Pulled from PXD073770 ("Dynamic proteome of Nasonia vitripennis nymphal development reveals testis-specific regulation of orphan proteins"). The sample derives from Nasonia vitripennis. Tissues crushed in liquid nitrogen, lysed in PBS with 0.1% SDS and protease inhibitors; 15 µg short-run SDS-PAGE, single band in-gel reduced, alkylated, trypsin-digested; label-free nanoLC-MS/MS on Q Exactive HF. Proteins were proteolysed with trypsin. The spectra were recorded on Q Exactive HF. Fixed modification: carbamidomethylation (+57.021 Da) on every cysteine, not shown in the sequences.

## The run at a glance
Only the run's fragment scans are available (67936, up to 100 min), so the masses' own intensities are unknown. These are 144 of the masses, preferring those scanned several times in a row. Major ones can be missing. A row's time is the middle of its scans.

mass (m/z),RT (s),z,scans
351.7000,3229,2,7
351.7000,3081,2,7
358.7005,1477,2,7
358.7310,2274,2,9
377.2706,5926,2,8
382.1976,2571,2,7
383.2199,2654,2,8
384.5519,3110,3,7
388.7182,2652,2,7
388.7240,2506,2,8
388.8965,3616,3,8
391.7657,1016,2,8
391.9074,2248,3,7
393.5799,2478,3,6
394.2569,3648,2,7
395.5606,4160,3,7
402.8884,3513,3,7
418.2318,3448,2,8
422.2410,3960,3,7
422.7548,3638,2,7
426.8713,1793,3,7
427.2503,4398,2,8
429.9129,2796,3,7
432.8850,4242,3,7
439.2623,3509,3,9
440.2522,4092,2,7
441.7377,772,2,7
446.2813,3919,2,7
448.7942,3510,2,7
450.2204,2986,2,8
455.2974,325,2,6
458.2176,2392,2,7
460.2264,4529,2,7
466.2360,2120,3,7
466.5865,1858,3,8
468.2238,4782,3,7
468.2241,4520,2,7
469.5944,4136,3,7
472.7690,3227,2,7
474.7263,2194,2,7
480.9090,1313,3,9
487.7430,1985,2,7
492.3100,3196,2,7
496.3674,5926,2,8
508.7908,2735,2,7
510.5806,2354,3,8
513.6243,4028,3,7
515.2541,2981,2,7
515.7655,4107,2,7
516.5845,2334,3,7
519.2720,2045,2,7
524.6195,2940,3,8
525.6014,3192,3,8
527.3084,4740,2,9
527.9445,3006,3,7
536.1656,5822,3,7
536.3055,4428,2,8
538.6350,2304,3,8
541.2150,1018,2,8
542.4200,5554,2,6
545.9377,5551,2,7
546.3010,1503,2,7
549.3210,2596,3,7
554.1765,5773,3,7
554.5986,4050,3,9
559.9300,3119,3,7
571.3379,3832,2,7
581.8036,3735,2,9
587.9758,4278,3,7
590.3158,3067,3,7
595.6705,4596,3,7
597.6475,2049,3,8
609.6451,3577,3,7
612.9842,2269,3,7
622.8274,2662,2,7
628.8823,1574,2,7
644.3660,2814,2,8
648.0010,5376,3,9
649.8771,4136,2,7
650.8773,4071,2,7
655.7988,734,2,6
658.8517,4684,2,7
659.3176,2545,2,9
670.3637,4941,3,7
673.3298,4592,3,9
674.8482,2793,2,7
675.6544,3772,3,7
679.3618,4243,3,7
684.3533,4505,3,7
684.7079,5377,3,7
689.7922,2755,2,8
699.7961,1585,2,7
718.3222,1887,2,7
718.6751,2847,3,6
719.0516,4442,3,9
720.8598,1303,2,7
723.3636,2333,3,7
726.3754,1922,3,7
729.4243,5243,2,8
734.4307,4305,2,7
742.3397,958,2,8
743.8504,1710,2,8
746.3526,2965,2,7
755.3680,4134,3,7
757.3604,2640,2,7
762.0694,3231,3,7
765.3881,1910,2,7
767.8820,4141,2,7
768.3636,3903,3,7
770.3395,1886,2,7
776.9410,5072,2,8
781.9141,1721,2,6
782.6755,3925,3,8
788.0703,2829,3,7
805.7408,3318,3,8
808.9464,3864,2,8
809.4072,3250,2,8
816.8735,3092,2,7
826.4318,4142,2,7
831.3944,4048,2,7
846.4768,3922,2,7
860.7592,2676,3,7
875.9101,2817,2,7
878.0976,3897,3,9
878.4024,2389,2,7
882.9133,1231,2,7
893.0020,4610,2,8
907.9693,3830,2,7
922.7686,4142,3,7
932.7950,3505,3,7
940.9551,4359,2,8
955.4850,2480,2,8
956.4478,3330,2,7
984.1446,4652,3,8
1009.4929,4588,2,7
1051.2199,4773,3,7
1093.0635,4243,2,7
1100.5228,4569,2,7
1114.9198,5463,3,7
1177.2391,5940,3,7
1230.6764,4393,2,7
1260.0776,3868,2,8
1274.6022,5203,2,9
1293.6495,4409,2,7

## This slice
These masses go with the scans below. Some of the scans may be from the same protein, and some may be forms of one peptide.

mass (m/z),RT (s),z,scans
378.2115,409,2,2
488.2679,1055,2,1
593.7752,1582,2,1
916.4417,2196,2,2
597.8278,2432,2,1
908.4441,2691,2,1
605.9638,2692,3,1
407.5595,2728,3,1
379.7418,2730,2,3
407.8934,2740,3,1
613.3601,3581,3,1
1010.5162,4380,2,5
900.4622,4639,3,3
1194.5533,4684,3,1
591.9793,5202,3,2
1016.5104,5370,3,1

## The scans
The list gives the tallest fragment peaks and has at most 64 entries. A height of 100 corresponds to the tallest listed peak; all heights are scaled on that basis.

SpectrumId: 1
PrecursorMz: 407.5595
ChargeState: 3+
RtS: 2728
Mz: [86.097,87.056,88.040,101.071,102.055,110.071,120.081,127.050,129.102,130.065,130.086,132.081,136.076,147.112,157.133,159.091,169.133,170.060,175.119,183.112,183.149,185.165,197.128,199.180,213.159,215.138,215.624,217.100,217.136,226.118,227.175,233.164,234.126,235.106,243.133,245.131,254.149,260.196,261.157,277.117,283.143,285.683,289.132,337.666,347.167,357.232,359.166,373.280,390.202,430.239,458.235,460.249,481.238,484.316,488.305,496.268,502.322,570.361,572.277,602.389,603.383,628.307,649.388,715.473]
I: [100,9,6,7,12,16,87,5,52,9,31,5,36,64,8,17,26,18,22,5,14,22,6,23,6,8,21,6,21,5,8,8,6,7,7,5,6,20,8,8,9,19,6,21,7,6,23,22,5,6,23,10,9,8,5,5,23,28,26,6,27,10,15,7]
Peak annotations: {"147.112": "y1+ +K", "260.196": "y2+ +I", "373.280": "y3+ +L", "502.322": "y4+ +E", "649.388": "y5+ +F", "359.166": "b3+ +SRD", "458.235": "b4+ +V", "572.277": "b5+ +N", "481.238": "b8++ +FEL", "129.102": "y1-H2O+", "130.086": "y1-NH3+", "484.316": "y4-H2O+", "430.239": "a4+", "199.180": "int LI-CO", "215.138": "int EL-CO", "227.175": "int LI", "243.133": "int EL", "277.117": "int FE", "390.202": "int FEL", "86.097": "Imm-L/I", "87.056": "Imm-N", "88.040": "Imm-D", "102.055": "Imm-E", "120.081": "Imm-F"}
Possible sequences:
  SRDVNFELIK (confidence 99%)
Source protein: T-complex protein 1 subunit epsilon (100115898, A0A7M7G6V9)

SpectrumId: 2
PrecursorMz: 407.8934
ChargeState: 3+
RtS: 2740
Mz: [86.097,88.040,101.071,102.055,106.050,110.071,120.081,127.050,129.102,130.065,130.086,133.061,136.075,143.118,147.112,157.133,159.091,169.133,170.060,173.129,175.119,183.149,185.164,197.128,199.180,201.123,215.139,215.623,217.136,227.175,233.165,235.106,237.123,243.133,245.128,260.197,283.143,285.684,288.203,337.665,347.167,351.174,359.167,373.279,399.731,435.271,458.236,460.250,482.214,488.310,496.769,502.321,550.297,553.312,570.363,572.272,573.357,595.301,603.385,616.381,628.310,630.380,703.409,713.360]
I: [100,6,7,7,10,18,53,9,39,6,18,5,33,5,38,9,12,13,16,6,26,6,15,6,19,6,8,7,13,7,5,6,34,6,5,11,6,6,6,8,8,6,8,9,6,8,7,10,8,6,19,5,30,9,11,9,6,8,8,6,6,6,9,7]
Peak annotations: {"147.112": "y1+ +K", "260.197": "y2+ +I", "373.279": "y3+ +L", "502.321": "y4+ +E", "359.167": "b3+ +SRD", "458.236": "b4+ +V", "572.272": "b5+ +N", "129.102": "y1-H2O+", "130.086": "y1-NH3+", "351.174": "b6-H2O++", "86.097": "Imm-L/I", "88.040": "Imm-D", "102.055": "Imm-E", "120.081": "Imm-F"}
Possible sequences:
  SRDVNFELIK via the M+1 peak (confidence 99%)
Source protein: T-complex protein 1 subunit epsilon (100115898, A0A7M7G6V9)

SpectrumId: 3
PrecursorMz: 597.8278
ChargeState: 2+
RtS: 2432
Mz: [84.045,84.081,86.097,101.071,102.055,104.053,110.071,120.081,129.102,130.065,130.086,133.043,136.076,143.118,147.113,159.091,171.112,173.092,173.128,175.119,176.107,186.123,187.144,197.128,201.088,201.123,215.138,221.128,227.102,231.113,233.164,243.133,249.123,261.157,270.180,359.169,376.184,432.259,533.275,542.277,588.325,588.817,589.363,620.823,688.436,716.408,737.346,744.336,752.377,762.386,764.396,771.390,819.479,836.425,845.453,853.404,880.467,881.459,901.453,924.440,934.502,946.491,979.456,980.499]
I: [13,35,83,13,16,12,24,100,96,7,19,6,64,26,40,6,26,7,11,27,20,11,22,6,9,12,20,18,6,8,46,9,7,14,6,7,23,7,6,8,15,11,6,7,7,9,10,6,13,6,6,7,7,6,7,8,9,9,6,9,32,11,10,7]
Peak annotations: {"147.113": "y1+ +K", "589.363": "y5+", "688.436": "y6+ +V", "819.479": "y7+ +M", "934.502": "y8+ +D", "261.157": "b2+ +FI", "376.184": "b3+ +D", "129.102": "y1-H2O+", "130.086": "y1-NH3+", "233.164": "a2+", "588.817": "p-H2O++", "84.045": "Imm-Q-NH3", "84.081": "Imm-K-NH3", "86.097": "Imm-L/I", "101.071": "Imm-Q", "104.053": "Imm-M", "120.081": "Imm-F"}
Possible sequences:
  FIDMVSQVKK (confidence 90%)
Source protein: T-complex protein 1 subunit epsilon (100115898, A0A7M7G6V9)

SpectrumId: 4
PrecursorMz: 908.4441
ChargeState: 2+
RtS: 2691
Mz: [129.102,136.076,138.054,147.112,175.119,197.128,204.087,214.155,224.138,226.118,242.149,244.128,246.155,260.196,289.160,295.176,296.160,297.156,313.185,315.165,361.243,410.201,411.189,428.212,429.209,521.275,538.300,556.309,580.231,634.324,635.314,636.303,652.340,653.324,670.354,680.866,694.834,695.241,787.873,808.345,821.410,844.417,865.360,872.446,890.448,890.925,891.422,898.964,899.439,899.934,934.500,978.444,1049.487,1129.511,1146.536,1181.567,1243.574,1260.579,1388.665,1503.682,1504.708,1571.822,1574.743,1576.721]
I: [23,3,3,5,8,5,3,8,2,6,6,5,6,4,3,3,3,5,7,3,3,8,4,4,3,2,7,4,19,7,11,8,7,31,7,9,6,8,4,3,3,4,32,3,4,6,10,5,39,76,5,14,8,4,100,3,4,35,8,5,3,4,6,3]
Peak annotations: {"175.119": "y1+ +R", "289.160": "y2+ +N", "580.231": "y4+ +CM", "808.345": "y6+ +ID", "865.360": "y7+ +G", "978.444": "y8+ +L", "1049.487": "y9+ +A", "1146.536": "y10+ +P", "1260.579": "y11+ +N", "1388.665": "y12+ +K", "694.834": "y12++", "1503.682": "y13+ +D", "1574.743": "y14+ +A", "787.873": "y14++", "844.417": "y15++ +L", "242.149": "b2+ +QL", "313.185": "b3+ +A", "428.212": "b4+ +D", "556.309": "b5+ +K", "670.354": "b6+ +N", "1129.511": "y10-NH3+", "1243.574": "y11-NH3+", "224.138": "b2-H2O+", "295.176": "b3-H2O+", "296.160": "b3-NH3+", "410.201": "b4-H2O+", "411.189": "b4-NH3+", "538.300": "b5-H2O+", "652.340": "b6-H2O+", "653.324": "b6-NH3+", "821.410": "b8-NH3+", "934.500": "b9-NH3+", "214.155": "a2+", "899.439": "p-H2O++", "899.934": "p-NH3++", "244.128": "int DK", "315.165": "int ADK", "429.209": "int ADKN"}
Possible sequences:
  QLADKNPALGIDCMNR (confidence 99%)
Source protein: T-complex protein 1 subunit epsilon (100115898, A0A7M7G6V9)

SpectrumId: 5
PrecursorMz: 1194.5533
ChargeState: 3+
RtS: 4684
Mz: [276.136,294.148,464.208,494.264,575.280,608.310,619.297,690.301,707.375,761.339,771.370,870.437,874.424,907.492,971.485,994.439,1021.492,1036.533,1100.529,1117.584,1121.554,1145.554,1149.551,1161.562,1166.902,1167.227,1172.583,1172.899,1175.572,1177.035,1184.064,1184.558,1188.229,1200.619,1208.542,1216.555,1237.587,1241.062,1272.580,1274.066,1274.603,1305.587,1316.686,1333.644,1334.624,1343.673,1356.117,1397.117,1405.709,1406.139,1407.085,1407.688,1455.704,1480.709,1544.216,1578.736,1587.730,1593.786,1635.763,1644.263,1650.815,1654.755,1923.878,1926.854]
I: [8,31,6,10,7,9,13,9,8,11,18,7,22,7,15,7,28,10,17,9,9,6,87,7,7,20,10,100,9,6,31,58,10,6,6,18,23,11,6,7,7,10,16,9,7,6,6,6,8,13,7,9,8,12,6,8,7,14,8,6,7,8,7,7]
Peak annotations: {"1100.529": "y9+", "619.297": "b5+", "1923.878": "b19+"}
Possible sequences:
  DQIVYGGGAAEISCSLACAAGADQISSLEQYAFR via the M+3 peak (confidence 25%)
  DQ(deam)IVYGGGAAEISCSLACAAGADQISSLEQYAFR via the M+2 peak (confidence 15%)
  DQIVYGGGAAEISCSLACAAGADQ(deam)ISSLEQYAFR via the M+2 peak (confidence 10%)
The extra dalton could be deamidation or an isotope peak.
Source protein: T-complex protein 1 subunit epsilon (100115898, A0A7M7G6V9), if the peptide is right

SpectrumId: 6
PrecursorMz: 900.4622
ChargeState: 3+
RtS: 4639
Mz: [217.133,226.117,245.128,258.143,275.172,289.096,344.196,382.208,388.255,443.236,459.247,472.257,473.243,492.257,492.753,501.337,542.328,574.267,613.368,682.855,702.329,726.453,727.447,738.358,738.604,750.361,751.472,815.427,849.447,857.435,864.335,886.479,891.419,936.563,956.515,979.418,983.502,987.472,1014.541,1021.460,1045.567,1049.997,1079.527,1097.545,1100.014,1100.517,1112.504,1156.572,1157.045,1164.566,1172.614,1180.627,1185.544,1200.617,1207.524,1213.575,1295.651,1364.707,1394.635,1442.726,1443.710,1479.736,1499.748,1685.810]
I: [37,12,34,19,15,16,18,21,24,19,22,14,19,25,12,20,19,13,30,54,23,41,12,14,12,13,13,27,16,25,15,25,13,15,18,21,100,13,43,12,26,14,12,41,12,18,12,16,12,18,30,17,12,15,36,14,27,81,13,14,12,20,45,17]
Peak annotations: {"275.172": "y2+ +QK", "388.255": "y3+ +L", "501.337": "y4+ +L", "751.472": "y6+ +HL", "936.563": "y8+ +AN", "1180.627": "y10+ +DE", "1295.651": "y11+ +D", "1442.726": "y12+ +F", "1499.748": "y13+ +G", "1685.810": "y14+ +W", "987.472": "y16++ +CQ", "1079.527": "y18++ +AI", "542.328": "b6+", "613.368": "b7+ +A", "726.453": "b8+ +I", "886.479": "b9+ +C", "1014.541": "b10+ +Q", "1200.617": "b11+ +W", "1100.014": "b20++", "1156.572": "b21++ +L", "258.143": "y2-NH3+", "1213.575": "y21-NH3++", "1100.517": "b20++ iso1"}
Possible sequences:
  KAGATLAICQWGFDDEANHLLLQK (confidence 99%)
Source protein: T-complex protein 1 subunit epsilon (100115898, A0A7M7G6V9)

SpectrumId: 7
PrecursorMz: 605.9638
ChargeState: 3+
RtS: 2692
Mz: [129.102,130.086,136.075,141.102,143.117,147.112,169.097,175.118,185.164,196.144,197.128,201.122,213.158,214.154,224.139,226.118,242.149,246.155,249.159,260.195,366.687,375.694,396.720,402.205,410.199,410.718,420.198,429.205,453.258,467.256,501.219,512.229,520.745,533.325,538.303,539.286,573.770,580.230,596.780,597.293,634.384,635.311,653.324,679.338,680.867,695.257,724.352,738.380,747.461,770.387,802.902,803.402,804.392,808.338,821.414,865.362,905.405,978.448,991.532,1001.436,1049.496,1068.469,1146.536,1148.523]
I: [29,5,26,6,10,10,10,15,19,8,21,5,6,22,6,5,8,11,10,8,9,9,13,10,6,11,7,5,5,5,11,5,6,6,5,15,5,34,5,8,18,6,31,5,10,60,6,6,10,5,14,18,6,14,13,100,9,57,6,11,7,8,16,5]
Same neutral mass as scan 4, at another charge and at about the same time. Recurring here: scan 4's b2+, y1+, y4+, y6+, y7+, y8+ and y10+.
Peak annotations: {"175.118": "y1+ +R", "420.198": "y3+ +MN", "580.230": "y4+ +C", "695.257": "y5+ +D", "808.338": "y6+ +I", "865.362": "y7+ +G", "978.448": "y8+ +L", "1146.536": "y10+ +PA", "573.770": "y10++", "242.149": "b2+ +QL", "224.139": "b2-H2O+", "410.199": "b4-H2O+", "538.303": "b5-H2O+", "539.286": "b5-NH3+", "653.324": "b6-NH3+", "375.694": "b7-NH3++", "821.414": "b8-NH3+", "410.718": "b8-H2O++", "467.256": "b9-H2O++", "214.154": "a2+", "141.102": "int PA-CO", "169.097": "int PA", "429.205": "int ADKN"}
Possible sequences:
  QLADKNPALGIDCMNR (confidence 99%)
Source protein: T-complex protein 1 subunit epsilon (100115898, A0A7M7G6V9)

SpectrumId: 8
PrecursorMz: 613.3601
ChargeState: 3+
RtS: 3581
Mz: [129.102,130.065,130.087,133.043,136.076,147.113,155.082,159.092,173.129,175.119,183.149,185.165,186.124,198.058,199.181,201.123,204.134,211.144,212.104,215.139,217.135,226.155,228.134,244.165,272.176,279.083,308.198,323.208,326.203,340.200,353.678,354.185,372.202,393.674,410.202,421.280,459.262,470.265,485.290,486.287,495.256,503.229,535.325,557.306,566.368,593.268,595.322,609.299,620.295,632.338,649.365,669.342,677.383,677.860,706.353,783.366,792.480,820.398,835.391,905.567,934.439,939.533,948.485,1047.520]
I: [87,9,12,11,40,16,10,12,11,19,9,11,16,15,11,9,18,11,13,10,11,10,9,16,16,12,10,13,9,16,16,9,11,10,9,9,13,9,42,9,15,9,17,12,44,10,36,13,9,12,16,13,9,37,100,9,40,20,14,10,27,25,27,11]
Peak annotations: {"147.113": "y1+ +K", "244.165": "y2+ +P", "566.368": "y5+ +PPK", "939.533": "y8+ +PFE", "470.265": "y8++", "129.102": "y1-H2O+", "130.087": "y1-NH3+", "226.155": "y2-H2O+", "211.144": "b2-NH3+", "133.043": "Imm-C(cam)"}
Possible sequences:
  VKLAILTCPFEPPKPK (confidence 90%)
Source protein: T-complex protein 1 subunit epsilon (100115898, A0A7M7G6V9)
Likely also present: GKWLPPLINNPNYQGK, 3+, precursor 613.67. Ions: b2+ 186.124, y2+ 204.134, b3+ 372.202, b4+ 485.290, y4+ 495.256, y5+ 609.299, y6+ 706.353, b7+ 792.480, y7+ 820.398, b8+ 905.567, y8+ 934.439, y9+ 1047.520

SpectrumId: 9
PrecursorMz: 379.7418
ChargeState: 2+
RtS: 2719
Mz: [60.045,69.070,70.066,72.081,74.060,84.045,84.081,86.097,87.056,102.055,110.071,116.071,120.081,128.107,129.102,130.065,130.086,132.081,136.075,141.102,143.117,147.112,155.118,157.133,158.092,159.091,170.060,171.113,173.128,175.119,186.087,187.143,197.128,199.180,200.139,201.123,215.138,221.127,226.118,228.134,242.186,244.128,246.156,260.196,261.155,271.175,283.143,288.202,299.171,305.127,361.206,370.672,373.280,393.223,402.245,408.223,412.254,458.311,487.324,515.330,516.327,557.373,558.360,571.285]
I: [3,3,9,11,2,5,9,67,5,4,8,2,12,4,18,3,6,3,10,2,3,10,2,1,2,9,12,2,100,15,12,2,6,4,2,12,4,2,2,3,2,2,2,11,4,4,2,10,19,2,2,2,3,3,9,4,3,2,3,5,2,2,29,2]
Peak annotations: {"147.112": "y1+ +K", "260.196": "y2+ +L", "373.280": "y3+ +I", "487.324": "y4+ +N", "558.360": "y5+ +A", "201.123": "b2+ +SI", "129.102": "y1-H2O+", "130.086": "y1-NH3+", "242.186": "y2-H2O+", "60.045": "a1+", "173.128": "a2+", "158.092": "int AN-CO", "186.087": "int AN", "200.139": "int NI-CO", "228.134": "int NI", "299.171": "int IAN", "412.254": "int IANI", "84.081": "Imm-K-NH3", "86.097": "Imm-L/I", "87.056": "Imm-N"}
Possible sequences:
  SIANILK (confidence 99%)
Source protein: T-complex protein 1 subunit epsilon (100115898, A0A7M7G6V9)

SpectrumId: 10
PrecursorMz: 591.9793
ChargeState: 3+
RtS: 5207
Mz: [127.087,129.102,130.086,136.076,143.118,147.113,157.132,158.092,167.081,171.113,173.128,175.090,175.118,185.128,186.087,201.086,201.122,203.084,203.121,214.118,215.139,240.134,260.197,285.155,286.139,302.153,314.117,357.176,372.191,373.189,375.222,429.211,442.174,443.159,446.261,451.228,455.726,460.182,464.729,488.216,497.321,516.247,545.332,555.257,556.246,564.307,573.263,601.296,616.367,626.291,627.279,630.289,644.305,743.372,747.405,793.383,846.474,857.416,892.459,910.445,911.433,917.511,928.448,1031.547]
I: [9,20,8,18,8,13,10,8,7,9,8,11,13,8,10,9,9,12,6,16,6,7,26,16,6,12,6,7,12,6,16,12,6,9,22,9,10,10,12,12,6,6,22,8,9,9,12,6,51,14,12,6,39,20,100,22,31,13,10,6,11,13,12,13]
Peak annotations: {"147.113": "y1+ +K", "260.197": "y2+ +L", "375.222": "y3+ +D", "446.261": "y4+ +A", "545.332": "y5+ +V", "616.367": "y6+ +A", "747.405": "y7+ +M", "846.474": "y8+ +V", "917.511": "y9+ +A", "1031.547": "y10+ +N", "460.182": "b4+", "573.263": "b5+ +I", "644.305": "b6+ +A", "743.372": "b7+ +V", "857.416": "b8+ +N", "928.448": "b9+ +A", "129.102": "y1-H2O+", "130.086": "y1-NH3+", "314.117": "b3-NH3+", "442.174": "b4-H2O+", "443.159": "b4-NH3+", "555.257": "b5-H2O+", "556.246": "b5-NH3+", "626.291": "b6-H2O+", "627.279": "b6-NH3+", "910.445": "b9-H2O+", "911.433": "b9-NH3+", "143.118": "int AV-CO", "157.132": "int IA-CO", "158.092": "int NA-CO", "171.113": "int AV", "175.090": "int MA-CO", "185.128": "int IA", "186.087": "int NA", "201.086": "int AE", "203.084": "int MA", "214.118": "int VN", "285.155": "int AVN", "286.139": "int VAD", "302.153": "int AVM", "357.176": "int AVAD", "373.189": "int AVMA"}
Possible sequences:
  QMAEIAVNAVMAVADLK (confidence 99%)
Source protein: T-complex protein 1 subunit epsilon (100115898, A0A7M7G6V9)

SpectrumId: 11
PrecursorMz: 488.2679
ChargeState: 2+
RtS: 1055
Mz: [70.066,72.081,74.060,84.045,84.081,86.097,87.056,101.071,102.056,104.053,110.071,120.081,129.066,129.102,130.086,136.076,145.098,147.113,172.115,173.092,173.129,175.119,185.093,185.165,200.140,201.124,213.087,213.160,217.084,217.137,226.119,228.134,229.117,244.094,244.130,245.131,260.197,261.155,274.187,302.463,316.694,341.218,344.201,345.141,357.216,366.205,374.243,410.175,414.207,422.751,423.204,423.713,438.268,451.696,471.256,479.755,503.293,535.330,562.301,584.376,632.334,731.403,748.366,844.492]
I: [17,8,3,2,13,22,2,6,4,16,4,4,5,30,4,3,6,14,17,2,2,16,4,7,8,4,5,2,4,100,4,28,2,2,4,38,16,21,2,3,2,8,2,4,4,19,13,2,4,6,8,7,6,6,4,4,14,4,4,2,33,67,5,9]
Peak annotations: {"175.119": "y1+ +R", "503.293": "y4+ +EAK", "632.334": "y5+ +E", "731.403": "y6+ +V", "366.205": "y6++", "844.492": "y7+ +I", "422.751": "y7++", "245.131": "b2+ +MI", "344.201": "b3+ +V", "217.137": "a2+", "479.755": "p-NH3++", "185.165": "int IV-CO", "200.140": "int AK", "201.124": "int VE-CO", "213.160": "int IV", "229.117": "int VE", "72.081": "Imm-V", "84.045": "Imm-E-H2O", "84.081": "Imm-K-NH3", "86.097": "Imm-L/I", "102.056": "Imm-E", "104.053": "Imm-M"}
Possible sequences:
  MIVEEAKR (confidence 98%)
Source protein: T-complex protein 1 subunit epsilon (100115898, A0A7M7G6V9)

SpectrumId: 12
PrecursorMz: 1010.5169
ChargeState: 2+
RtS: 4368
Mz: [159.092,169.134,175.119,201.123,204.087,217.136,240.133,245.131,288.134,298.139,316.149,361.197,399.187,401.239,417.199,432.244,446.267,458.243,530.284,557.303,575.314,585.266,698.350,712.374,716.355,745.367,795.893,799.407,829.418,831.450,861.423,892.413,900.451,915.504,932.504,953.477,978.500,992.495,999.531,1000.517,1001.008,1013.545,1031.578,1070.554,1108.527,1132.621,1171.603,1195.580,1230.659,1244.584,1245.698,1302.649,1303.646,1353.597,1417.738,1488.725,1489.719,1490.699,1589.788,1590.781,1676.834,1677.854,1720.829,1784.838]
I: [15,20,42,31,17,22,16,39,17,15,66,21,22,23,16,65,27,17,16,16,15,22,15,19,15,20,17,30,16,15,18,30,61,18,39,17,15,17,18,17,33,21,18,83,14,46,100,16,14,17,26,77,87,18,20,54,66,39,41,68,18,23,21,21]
Peak annotations: {"831.450": "y8+", "932.504": "y9+ +T", "1031.578": "y10+ +V", "1132.621": "y11+ +T", "1245.698": "y12+ +I", "1417.738": "y14+ +GD", "1589.788": "y16+ +GD", "1676.834": "y17+ +S", "245.131": "b2+ +LM", "1303.646": "b13+", "1013.545": "y10-H2O+", "585.266": "b6-H2O+", "217.136": "a2+", "1590.781": "y16+ iso1"}
Possible sequences:
  LMVSGDGDITVTNDGATILK (confidence 99%)
Source protein: T-complex protein 1 subunit epsilon (100115898, A0A7M7G6V9)

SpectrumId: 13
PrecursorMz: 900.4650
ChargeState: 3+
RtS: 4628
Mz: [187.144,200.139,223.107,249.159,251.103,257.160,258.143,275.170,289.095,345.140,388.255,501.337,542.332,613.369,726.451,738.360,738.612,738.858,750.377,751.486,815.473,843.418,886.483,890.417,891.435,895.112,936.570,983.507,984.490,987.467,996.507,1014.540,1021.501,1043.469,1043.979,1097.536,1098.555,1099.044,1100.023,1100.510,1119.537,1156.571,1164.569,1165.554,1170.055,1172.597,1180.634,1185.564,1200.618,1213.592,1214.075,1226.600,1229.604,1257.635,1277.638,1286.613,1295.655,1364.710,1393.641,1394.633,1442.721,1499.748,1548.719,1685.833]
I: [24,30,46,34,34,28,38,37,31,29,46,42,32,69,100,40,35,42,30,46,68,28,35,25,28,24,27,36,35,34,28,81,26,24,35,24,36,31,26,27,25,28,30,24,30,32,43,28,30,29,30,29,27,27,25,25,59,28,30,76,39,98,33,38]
Same precursor as scan 6 and at about the same time. Recurring here: scan 6's y6+, y8+, y10+, y11+, y12+, y13+, y14+ and y16++.
Peak annotations: {"275.170": "y2+ +QK", "388.255": "y3+ +L", "501.337": "y4+ +L", "751.486": "y6+ +HL", "936.570": "y8+ +AN", "1180.634": "y10+ +DE", "1295.655": "y11+ +D", "1442.721": "y12+ +F", "1499.748": "y13+ +G", "750.377": "y13++", "1685.833": "y14+ +W", "843.418": "y14++", "987.467": "y16++ +CQ", "200.139": "b2+ +KA", "257.160": "b3+ +G", "542.332": "b6+ +ATL", "613.369": "b7+ +A", "726.451": "b8+ +I", "886.483": "b9+ +C", "1014.540": "b10+ +Q", "1200.618": "b11+ +W", "1257.635": "b12+ +G", "1043.469": "b19++", "1100.023": "b20++ +L", "1156.571": "b21++ +L", "258.143": "y2-NH3+", "1277.638": "y11-H2O+", "1213.592": "y21-NH3++", "289.095": "int CQ", "1043.979": "b19++ iso1"}
Possible sequences:
  KAGATLAICQWGFDDEANHLLLQK (confidence 90%)
Source protein: T-complex protein 1 subunit epsilon (100115898, A0A7M7G6V9)

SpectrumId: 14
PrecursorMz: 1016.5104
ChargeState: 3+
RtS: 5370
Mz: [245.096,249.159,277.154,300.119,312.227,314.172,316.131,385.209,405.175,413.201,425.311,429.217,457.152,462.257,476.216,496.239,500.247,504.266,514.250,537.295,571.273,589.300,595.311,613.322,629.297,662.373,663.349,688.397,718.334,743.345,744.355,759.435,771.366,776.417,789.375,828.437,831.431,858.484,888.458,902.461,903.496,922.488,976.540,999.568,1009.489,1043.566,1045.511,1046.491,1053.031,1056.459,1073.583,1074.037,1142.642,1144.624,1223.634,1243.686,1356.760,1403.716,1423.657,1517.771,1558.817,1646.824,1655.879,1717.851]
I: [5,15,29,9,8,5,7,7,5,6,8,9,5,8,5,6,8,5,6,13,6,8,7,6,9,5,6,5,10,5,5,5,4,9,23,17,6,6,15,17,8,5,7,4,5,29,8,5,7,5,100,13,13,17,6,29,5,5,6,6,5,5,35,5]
Peak annotations: {"462.257": "y4+", "662.373": "y6+ +SL", "776.417": "y7+ +N", "976.540": "y9+ +SI", "1073.583": "y10+ +P", "537.295": "y10++", "1243.686": "y12+ +GL", "1403.716": "y13+ +C", "1517.771": "y14+ +N", "1646.824": "y15+ +E", "1717.851": "y16+ +A", "405.175": "b4+", "476.216": "b5+ +A", "589.300": "b6+ +L", "718.334": "b7+ +E", "789.375": "b8+ +A", "902.461": "b9+ +I", "771.366": "b8-H2O+", "314.172": "int ALE", "316.131": "int PM(ox)A", "385.209": "int ALEA", "429.217": "int AIPM(ox)", "629.297": "int PM(ox)ALAE"}
Possible sequences:
  AFADALEAIPM(ox)ALAENCGLPSINSLSEVK (confidence 99%)
Source protein: T-complex protein 1 subunit epsilon (100115898, A0A7M7G6V9)

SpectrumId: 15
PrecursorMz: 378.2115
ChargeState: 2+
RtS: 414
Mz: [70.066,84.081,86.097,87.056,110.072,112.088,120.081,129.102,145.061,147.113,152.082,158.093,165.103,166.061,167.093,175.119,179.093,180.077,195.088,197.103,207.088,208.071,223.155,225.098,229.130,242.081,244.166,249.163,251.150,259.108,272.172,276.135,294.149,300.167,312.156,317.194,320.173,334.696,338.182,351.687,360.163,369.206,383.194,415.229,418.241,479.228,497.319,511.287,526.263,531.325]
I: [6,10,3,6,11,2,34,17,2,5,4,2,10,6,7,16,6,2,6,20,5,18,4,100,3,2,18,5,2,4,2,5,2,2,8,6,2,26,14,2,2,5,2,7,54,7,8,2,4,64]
Peak annotations: {"175.119": "y1+ +R", "317.194": "y3+ +AA", "418.241": "y4+ +T", "531.325": "y5+ +I", "334.696": "y6++ +H", "225.098": "b2+ +SH", "338.182": "b3+ +I", "158.093": "y1-NH3+", "229.130": "y2-NH3+", "300.167": "y3-NH3+", "207.088": "b2-H2O+", "320.173": "b3-H2O+", "197.103": "a2+", "369.206": "p-H2O++", "223.155": "int HI-CO", "251.150": "int HI", "86.097": "Imm-L/I", "110.072": "Imm-H", "112.088": "Imm-R-NH3"}
Possible sequences:
  SHITAAR (confidence 99%)
Source protein: T-complex protein 1 subunit epsilon (100115898, A0A7M7G6V9)

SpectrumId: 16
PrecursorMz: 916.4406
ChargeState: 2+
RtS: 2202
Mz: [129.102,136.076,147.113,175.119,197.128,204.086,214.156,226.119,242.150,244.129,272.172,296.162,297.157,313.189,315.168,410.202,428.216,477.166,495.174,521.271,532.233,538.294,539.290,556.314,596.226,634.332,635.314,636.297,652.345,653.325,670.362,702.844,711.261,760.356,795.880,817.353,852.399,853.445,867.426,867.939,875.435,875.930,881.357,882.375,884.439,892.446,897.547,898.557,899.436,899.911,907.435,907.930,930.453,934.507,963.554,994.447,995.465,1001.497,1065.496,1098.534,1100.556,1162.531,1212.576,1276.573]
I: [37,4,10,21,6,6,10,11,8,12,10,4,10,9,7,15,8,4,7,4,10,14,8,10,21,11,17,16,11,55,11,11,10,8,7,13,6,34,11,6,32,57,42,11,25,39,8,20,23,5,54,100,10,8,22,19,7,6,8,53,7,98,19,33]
Compared with scan 4, the neutral mass is about 15.99 Da heavier. The peaks in common include that scan's b2+, b3+, b4+, b5+, b6+ and y1+. Moved by the same mass: scan 4's y4+ to 596.226, y7+ to 881.357, y8+ to 994.447, y9+ to 1065.496, y10+ to 1162.531.
Peak annotations: {"175.119": "y1+ +R", "596.226": "y4+ +CM(ox)N", "711.261": "y5+ +D", "881.357": "y7+ +GI", "994.447": "y8+ +L", "1065.496": "y9+ +A", "1162.531": "y10+ +P", "1276.573": "y11+ +N", "702.844": "y12++ +K", "760.356": "y13++ +D", "795.880": "y14++ +A", "852.399": "y15++ +L", "242.150": "b2+ +QL", "313.189": "b3+ +A", "428.216": "b4+ +D", "556.314": "b5+ +K", "670.362": "b6+ +N", "532.233": "y4-CH4SO+", "930.453": "y8-CH4SO+", "1098.534": "y10-CH4SO+", "1212.576": "y11-CH4SO+", "296.162": "b3-NH3+", "410.202": "b4-H2O+", "538.294": "b5-H2O+", "539.290": "b5-NH3+", "652.345": "b6-H2O+", "653.325": "b6-NH3+", "934.507": "b9-NH3+", "214.156": "a2+", "907.435": "p-H2O++", "907.930": "p-NH3++", "244.129": "int DK", "315.168": "int ADK"}
Possible sequences:
  QLADKNPALGIDCM(ox)NR (confidence 99%)
Source protein: T-complex protein 1 subunit epsilon (100115898, A0A7M7G6V9)

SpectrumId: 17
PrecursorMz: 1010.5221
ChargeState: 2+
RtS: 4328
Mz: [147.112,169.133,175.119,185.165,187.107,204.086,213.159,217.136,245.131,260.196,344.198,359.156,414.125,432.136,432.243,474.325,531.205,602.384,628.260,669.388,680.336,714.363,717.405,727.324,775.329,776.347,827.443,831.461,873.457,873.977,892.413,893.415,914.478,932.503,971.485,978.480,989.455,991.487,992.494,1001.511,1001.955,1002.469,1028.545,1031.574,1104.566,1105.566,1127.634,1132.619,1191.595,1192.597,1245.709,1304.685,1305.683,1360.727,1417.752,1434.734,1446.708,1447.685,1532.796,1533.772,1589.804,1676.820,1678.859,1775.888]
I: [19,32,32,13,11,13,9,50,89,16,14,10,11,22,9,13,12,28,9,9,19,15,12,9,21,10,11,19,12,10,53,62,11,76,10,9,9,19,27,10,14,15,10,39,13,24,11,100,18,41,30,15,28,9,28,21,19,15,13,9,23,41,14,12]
The same precursor as scan 12. Recurring here: that scan's y8+, y9+, y10+, y11+, y12+, y14+, y16+ and y17+.
Peak annotations: {"147.112": "y1+ +K", "260.196": "y2+ +L", "474.325": "y4+ +TI", "602.384": "y6+ +GA", "717.405": "y7+ +D", "831.461": "y8+ +N", "932.503": "y9+ +T", "1031.574": "y10+ +V", "1132.619": "y11+ +T", "1245.709": "y12+ +I", "1360.727": "y13+ +D", "1417.752": "y14+ +G", "1532.796": "y15+ +D", "1589.804": "y16+ +G", "1676.820": "y17+ +S", "1775.888": "y18+ +V", "245.131": "b2+ +LM", "344.198": "b3+ +V", "775.329": "b8+", "989.455": "b10+ +IT", "914.478": "y9-H2O+", "217.136": "a2+", "1001.511": "p-H2O++", "187.107": "int VS", "359.156": "int VSGD"}
Possible sequences:
  LMVSGDGDITVTNDGATILK (confidence 99%)
Source protein: T-complex protein 1 subunit epsilon (100115898, A0A7M7G6V9)

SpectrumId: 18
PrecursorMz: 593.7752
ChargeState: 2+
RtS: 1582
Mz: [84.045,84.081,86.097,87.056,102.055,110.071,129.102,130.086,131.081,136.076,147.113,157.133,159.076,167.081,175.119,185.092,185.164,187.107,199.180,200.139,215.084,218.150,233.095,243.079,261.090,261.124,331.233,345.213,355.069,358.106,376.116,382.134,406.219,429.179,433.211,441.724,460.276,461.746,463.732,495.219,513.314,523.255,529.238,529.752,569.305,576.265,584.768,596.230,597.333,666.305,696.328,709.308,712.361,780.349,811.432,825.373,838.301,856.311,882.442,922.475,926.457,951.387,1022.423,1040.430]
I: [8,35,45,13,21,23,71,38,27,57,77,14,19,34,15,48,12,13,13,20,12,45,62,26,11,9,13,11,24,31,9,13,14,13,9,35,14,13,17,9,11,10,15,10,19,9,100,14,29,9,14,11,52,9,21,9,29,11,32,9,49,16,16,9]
Peak annotations: {"147.113": "y1+ +K", "218.150": "y2+ +A", "331.233": "y3+ +I", "460.276": "y4+ +E", "597.333": "y5+ +H", "712.361": "y6+ +D", "811.432": "y7+ +V", "406.219": "y7++", "926.457": "y8+ +D", "463.732": "y8++", "261.090": "b2+ +EM", "376.116": "b3+ +D", "856.311": "b7+", "1040.430": "b9+ +IA", "129.102": "y1-H2O+", "130.086": "y1-NH3+", "200.139": "y2-H2O+", "243.079": "b2-H2O+", "358.106": "b3-H2O+", "838.301": "b7-H2O+", "951.387": "b8-H2O+", "1022.423": "b9-H2O+", "102.055": "a1+", "233.095": "a2+", "584.768": "p-H2O++", "382.134": "int DHE", "495.219": "int DHEI", "84.045": "Imm-E-H2O", "84.081": "Imm-K-NH3", "86.097": "Imm-L/I", "110.071": "Imm-H"}
Possible sequences:
  EMDVDHEIAK (confidence 99%)
Source protein: T-complex protein 1 subunit epsilon (100115898, A0A7M7G6V9)

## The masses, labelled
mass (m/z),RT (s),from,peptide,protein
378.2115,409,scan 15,SHITAAR,T-complex protein 1 subunit epsilon (A0A7M7G6V9)
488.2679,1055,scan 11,MIVEEAKR,T-complex protein 1 subunit epsilon (A0A7M7G6V9)
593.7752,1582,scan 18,EMDVDHEIAK,T-complex protein 1 subunit epsilon (A0A7M7G6V9)
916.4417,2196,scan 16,QLADKNPALGIDCM(ox)NR,T-complex protein 1 subunit epsilon (A0A7M7G6V9)
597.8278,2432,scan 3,FIDMVSQVKK,T-complex protein 1 subunit epsilon (A0A7M7G6V9)
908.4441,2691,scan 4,QLADKNPALGIDCMNR,T-complex protein 1 subunit epsilon (A0A7M7G6V9)
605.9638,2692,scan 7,QLADKNPALGIDCMNR,T-complex protein 1 subunit epsilon (A0A7M7G6V9)
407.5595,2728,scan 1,SRDVNFELIK,T-complex protein 1 subunit epsilon (A0A7M7G6V9)
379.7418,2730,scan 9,SIANILK,T-complex protein 1 subunit epsilon (A0A7M7G6V9)
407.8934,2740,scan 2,SRDVNFELIK via the M+1 peak,T-complex protein 1 subunit epsilon (A0A7M7G6V9)
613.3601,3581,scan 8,VKLAILTCPFEPPKPK,T-complex protein 1 subunit epsilon (A0A7M7G6V9)
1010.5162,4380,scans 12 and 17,LMVSGDGDITVTNDGATILK,T-complex protein 1 subunit epsilon (A0A7M7G6V9)
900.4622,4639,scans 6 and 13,KAGATLAICQWGFDDEANHLLLQK,T-complex protein 1 subunit epsilon (A0A7M7G6V9)
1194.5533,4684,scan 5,DQIVYGGGAAEISCSLACAAGADQISSLEQYAFR via the M+3 peak (only a guess),"T-complex protein 1 subunit epsilon (A0A7M7G6V9), if the peptide is right"
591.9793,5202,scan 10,QMAEIAVNAVMAVADLK,T-complex protein 1 subunit epsilon (A0A7M7G6V9)
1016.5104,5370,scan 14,AFADALEAIPM(ox)ALAENCGLPSINSLSEVK,T-complex protein 1 subunit epsilon (A0A7M7G6V9)

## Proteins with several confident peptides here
- Scans 1, 2, 3, 4, 6, 7, 8, 9, 10, 11, 12, 13, 14, 15, 16, 17 and 18: 12 peptides of T-complex protein 1 subunit epsilon (100115898, A0A7M7G6V9). These scans cover residues 37-50, 61-90, 185-211, 247-262, 286-318, 394-401, 451-479 and 482-497 of its 542 residues. Scan 5 may belong here too.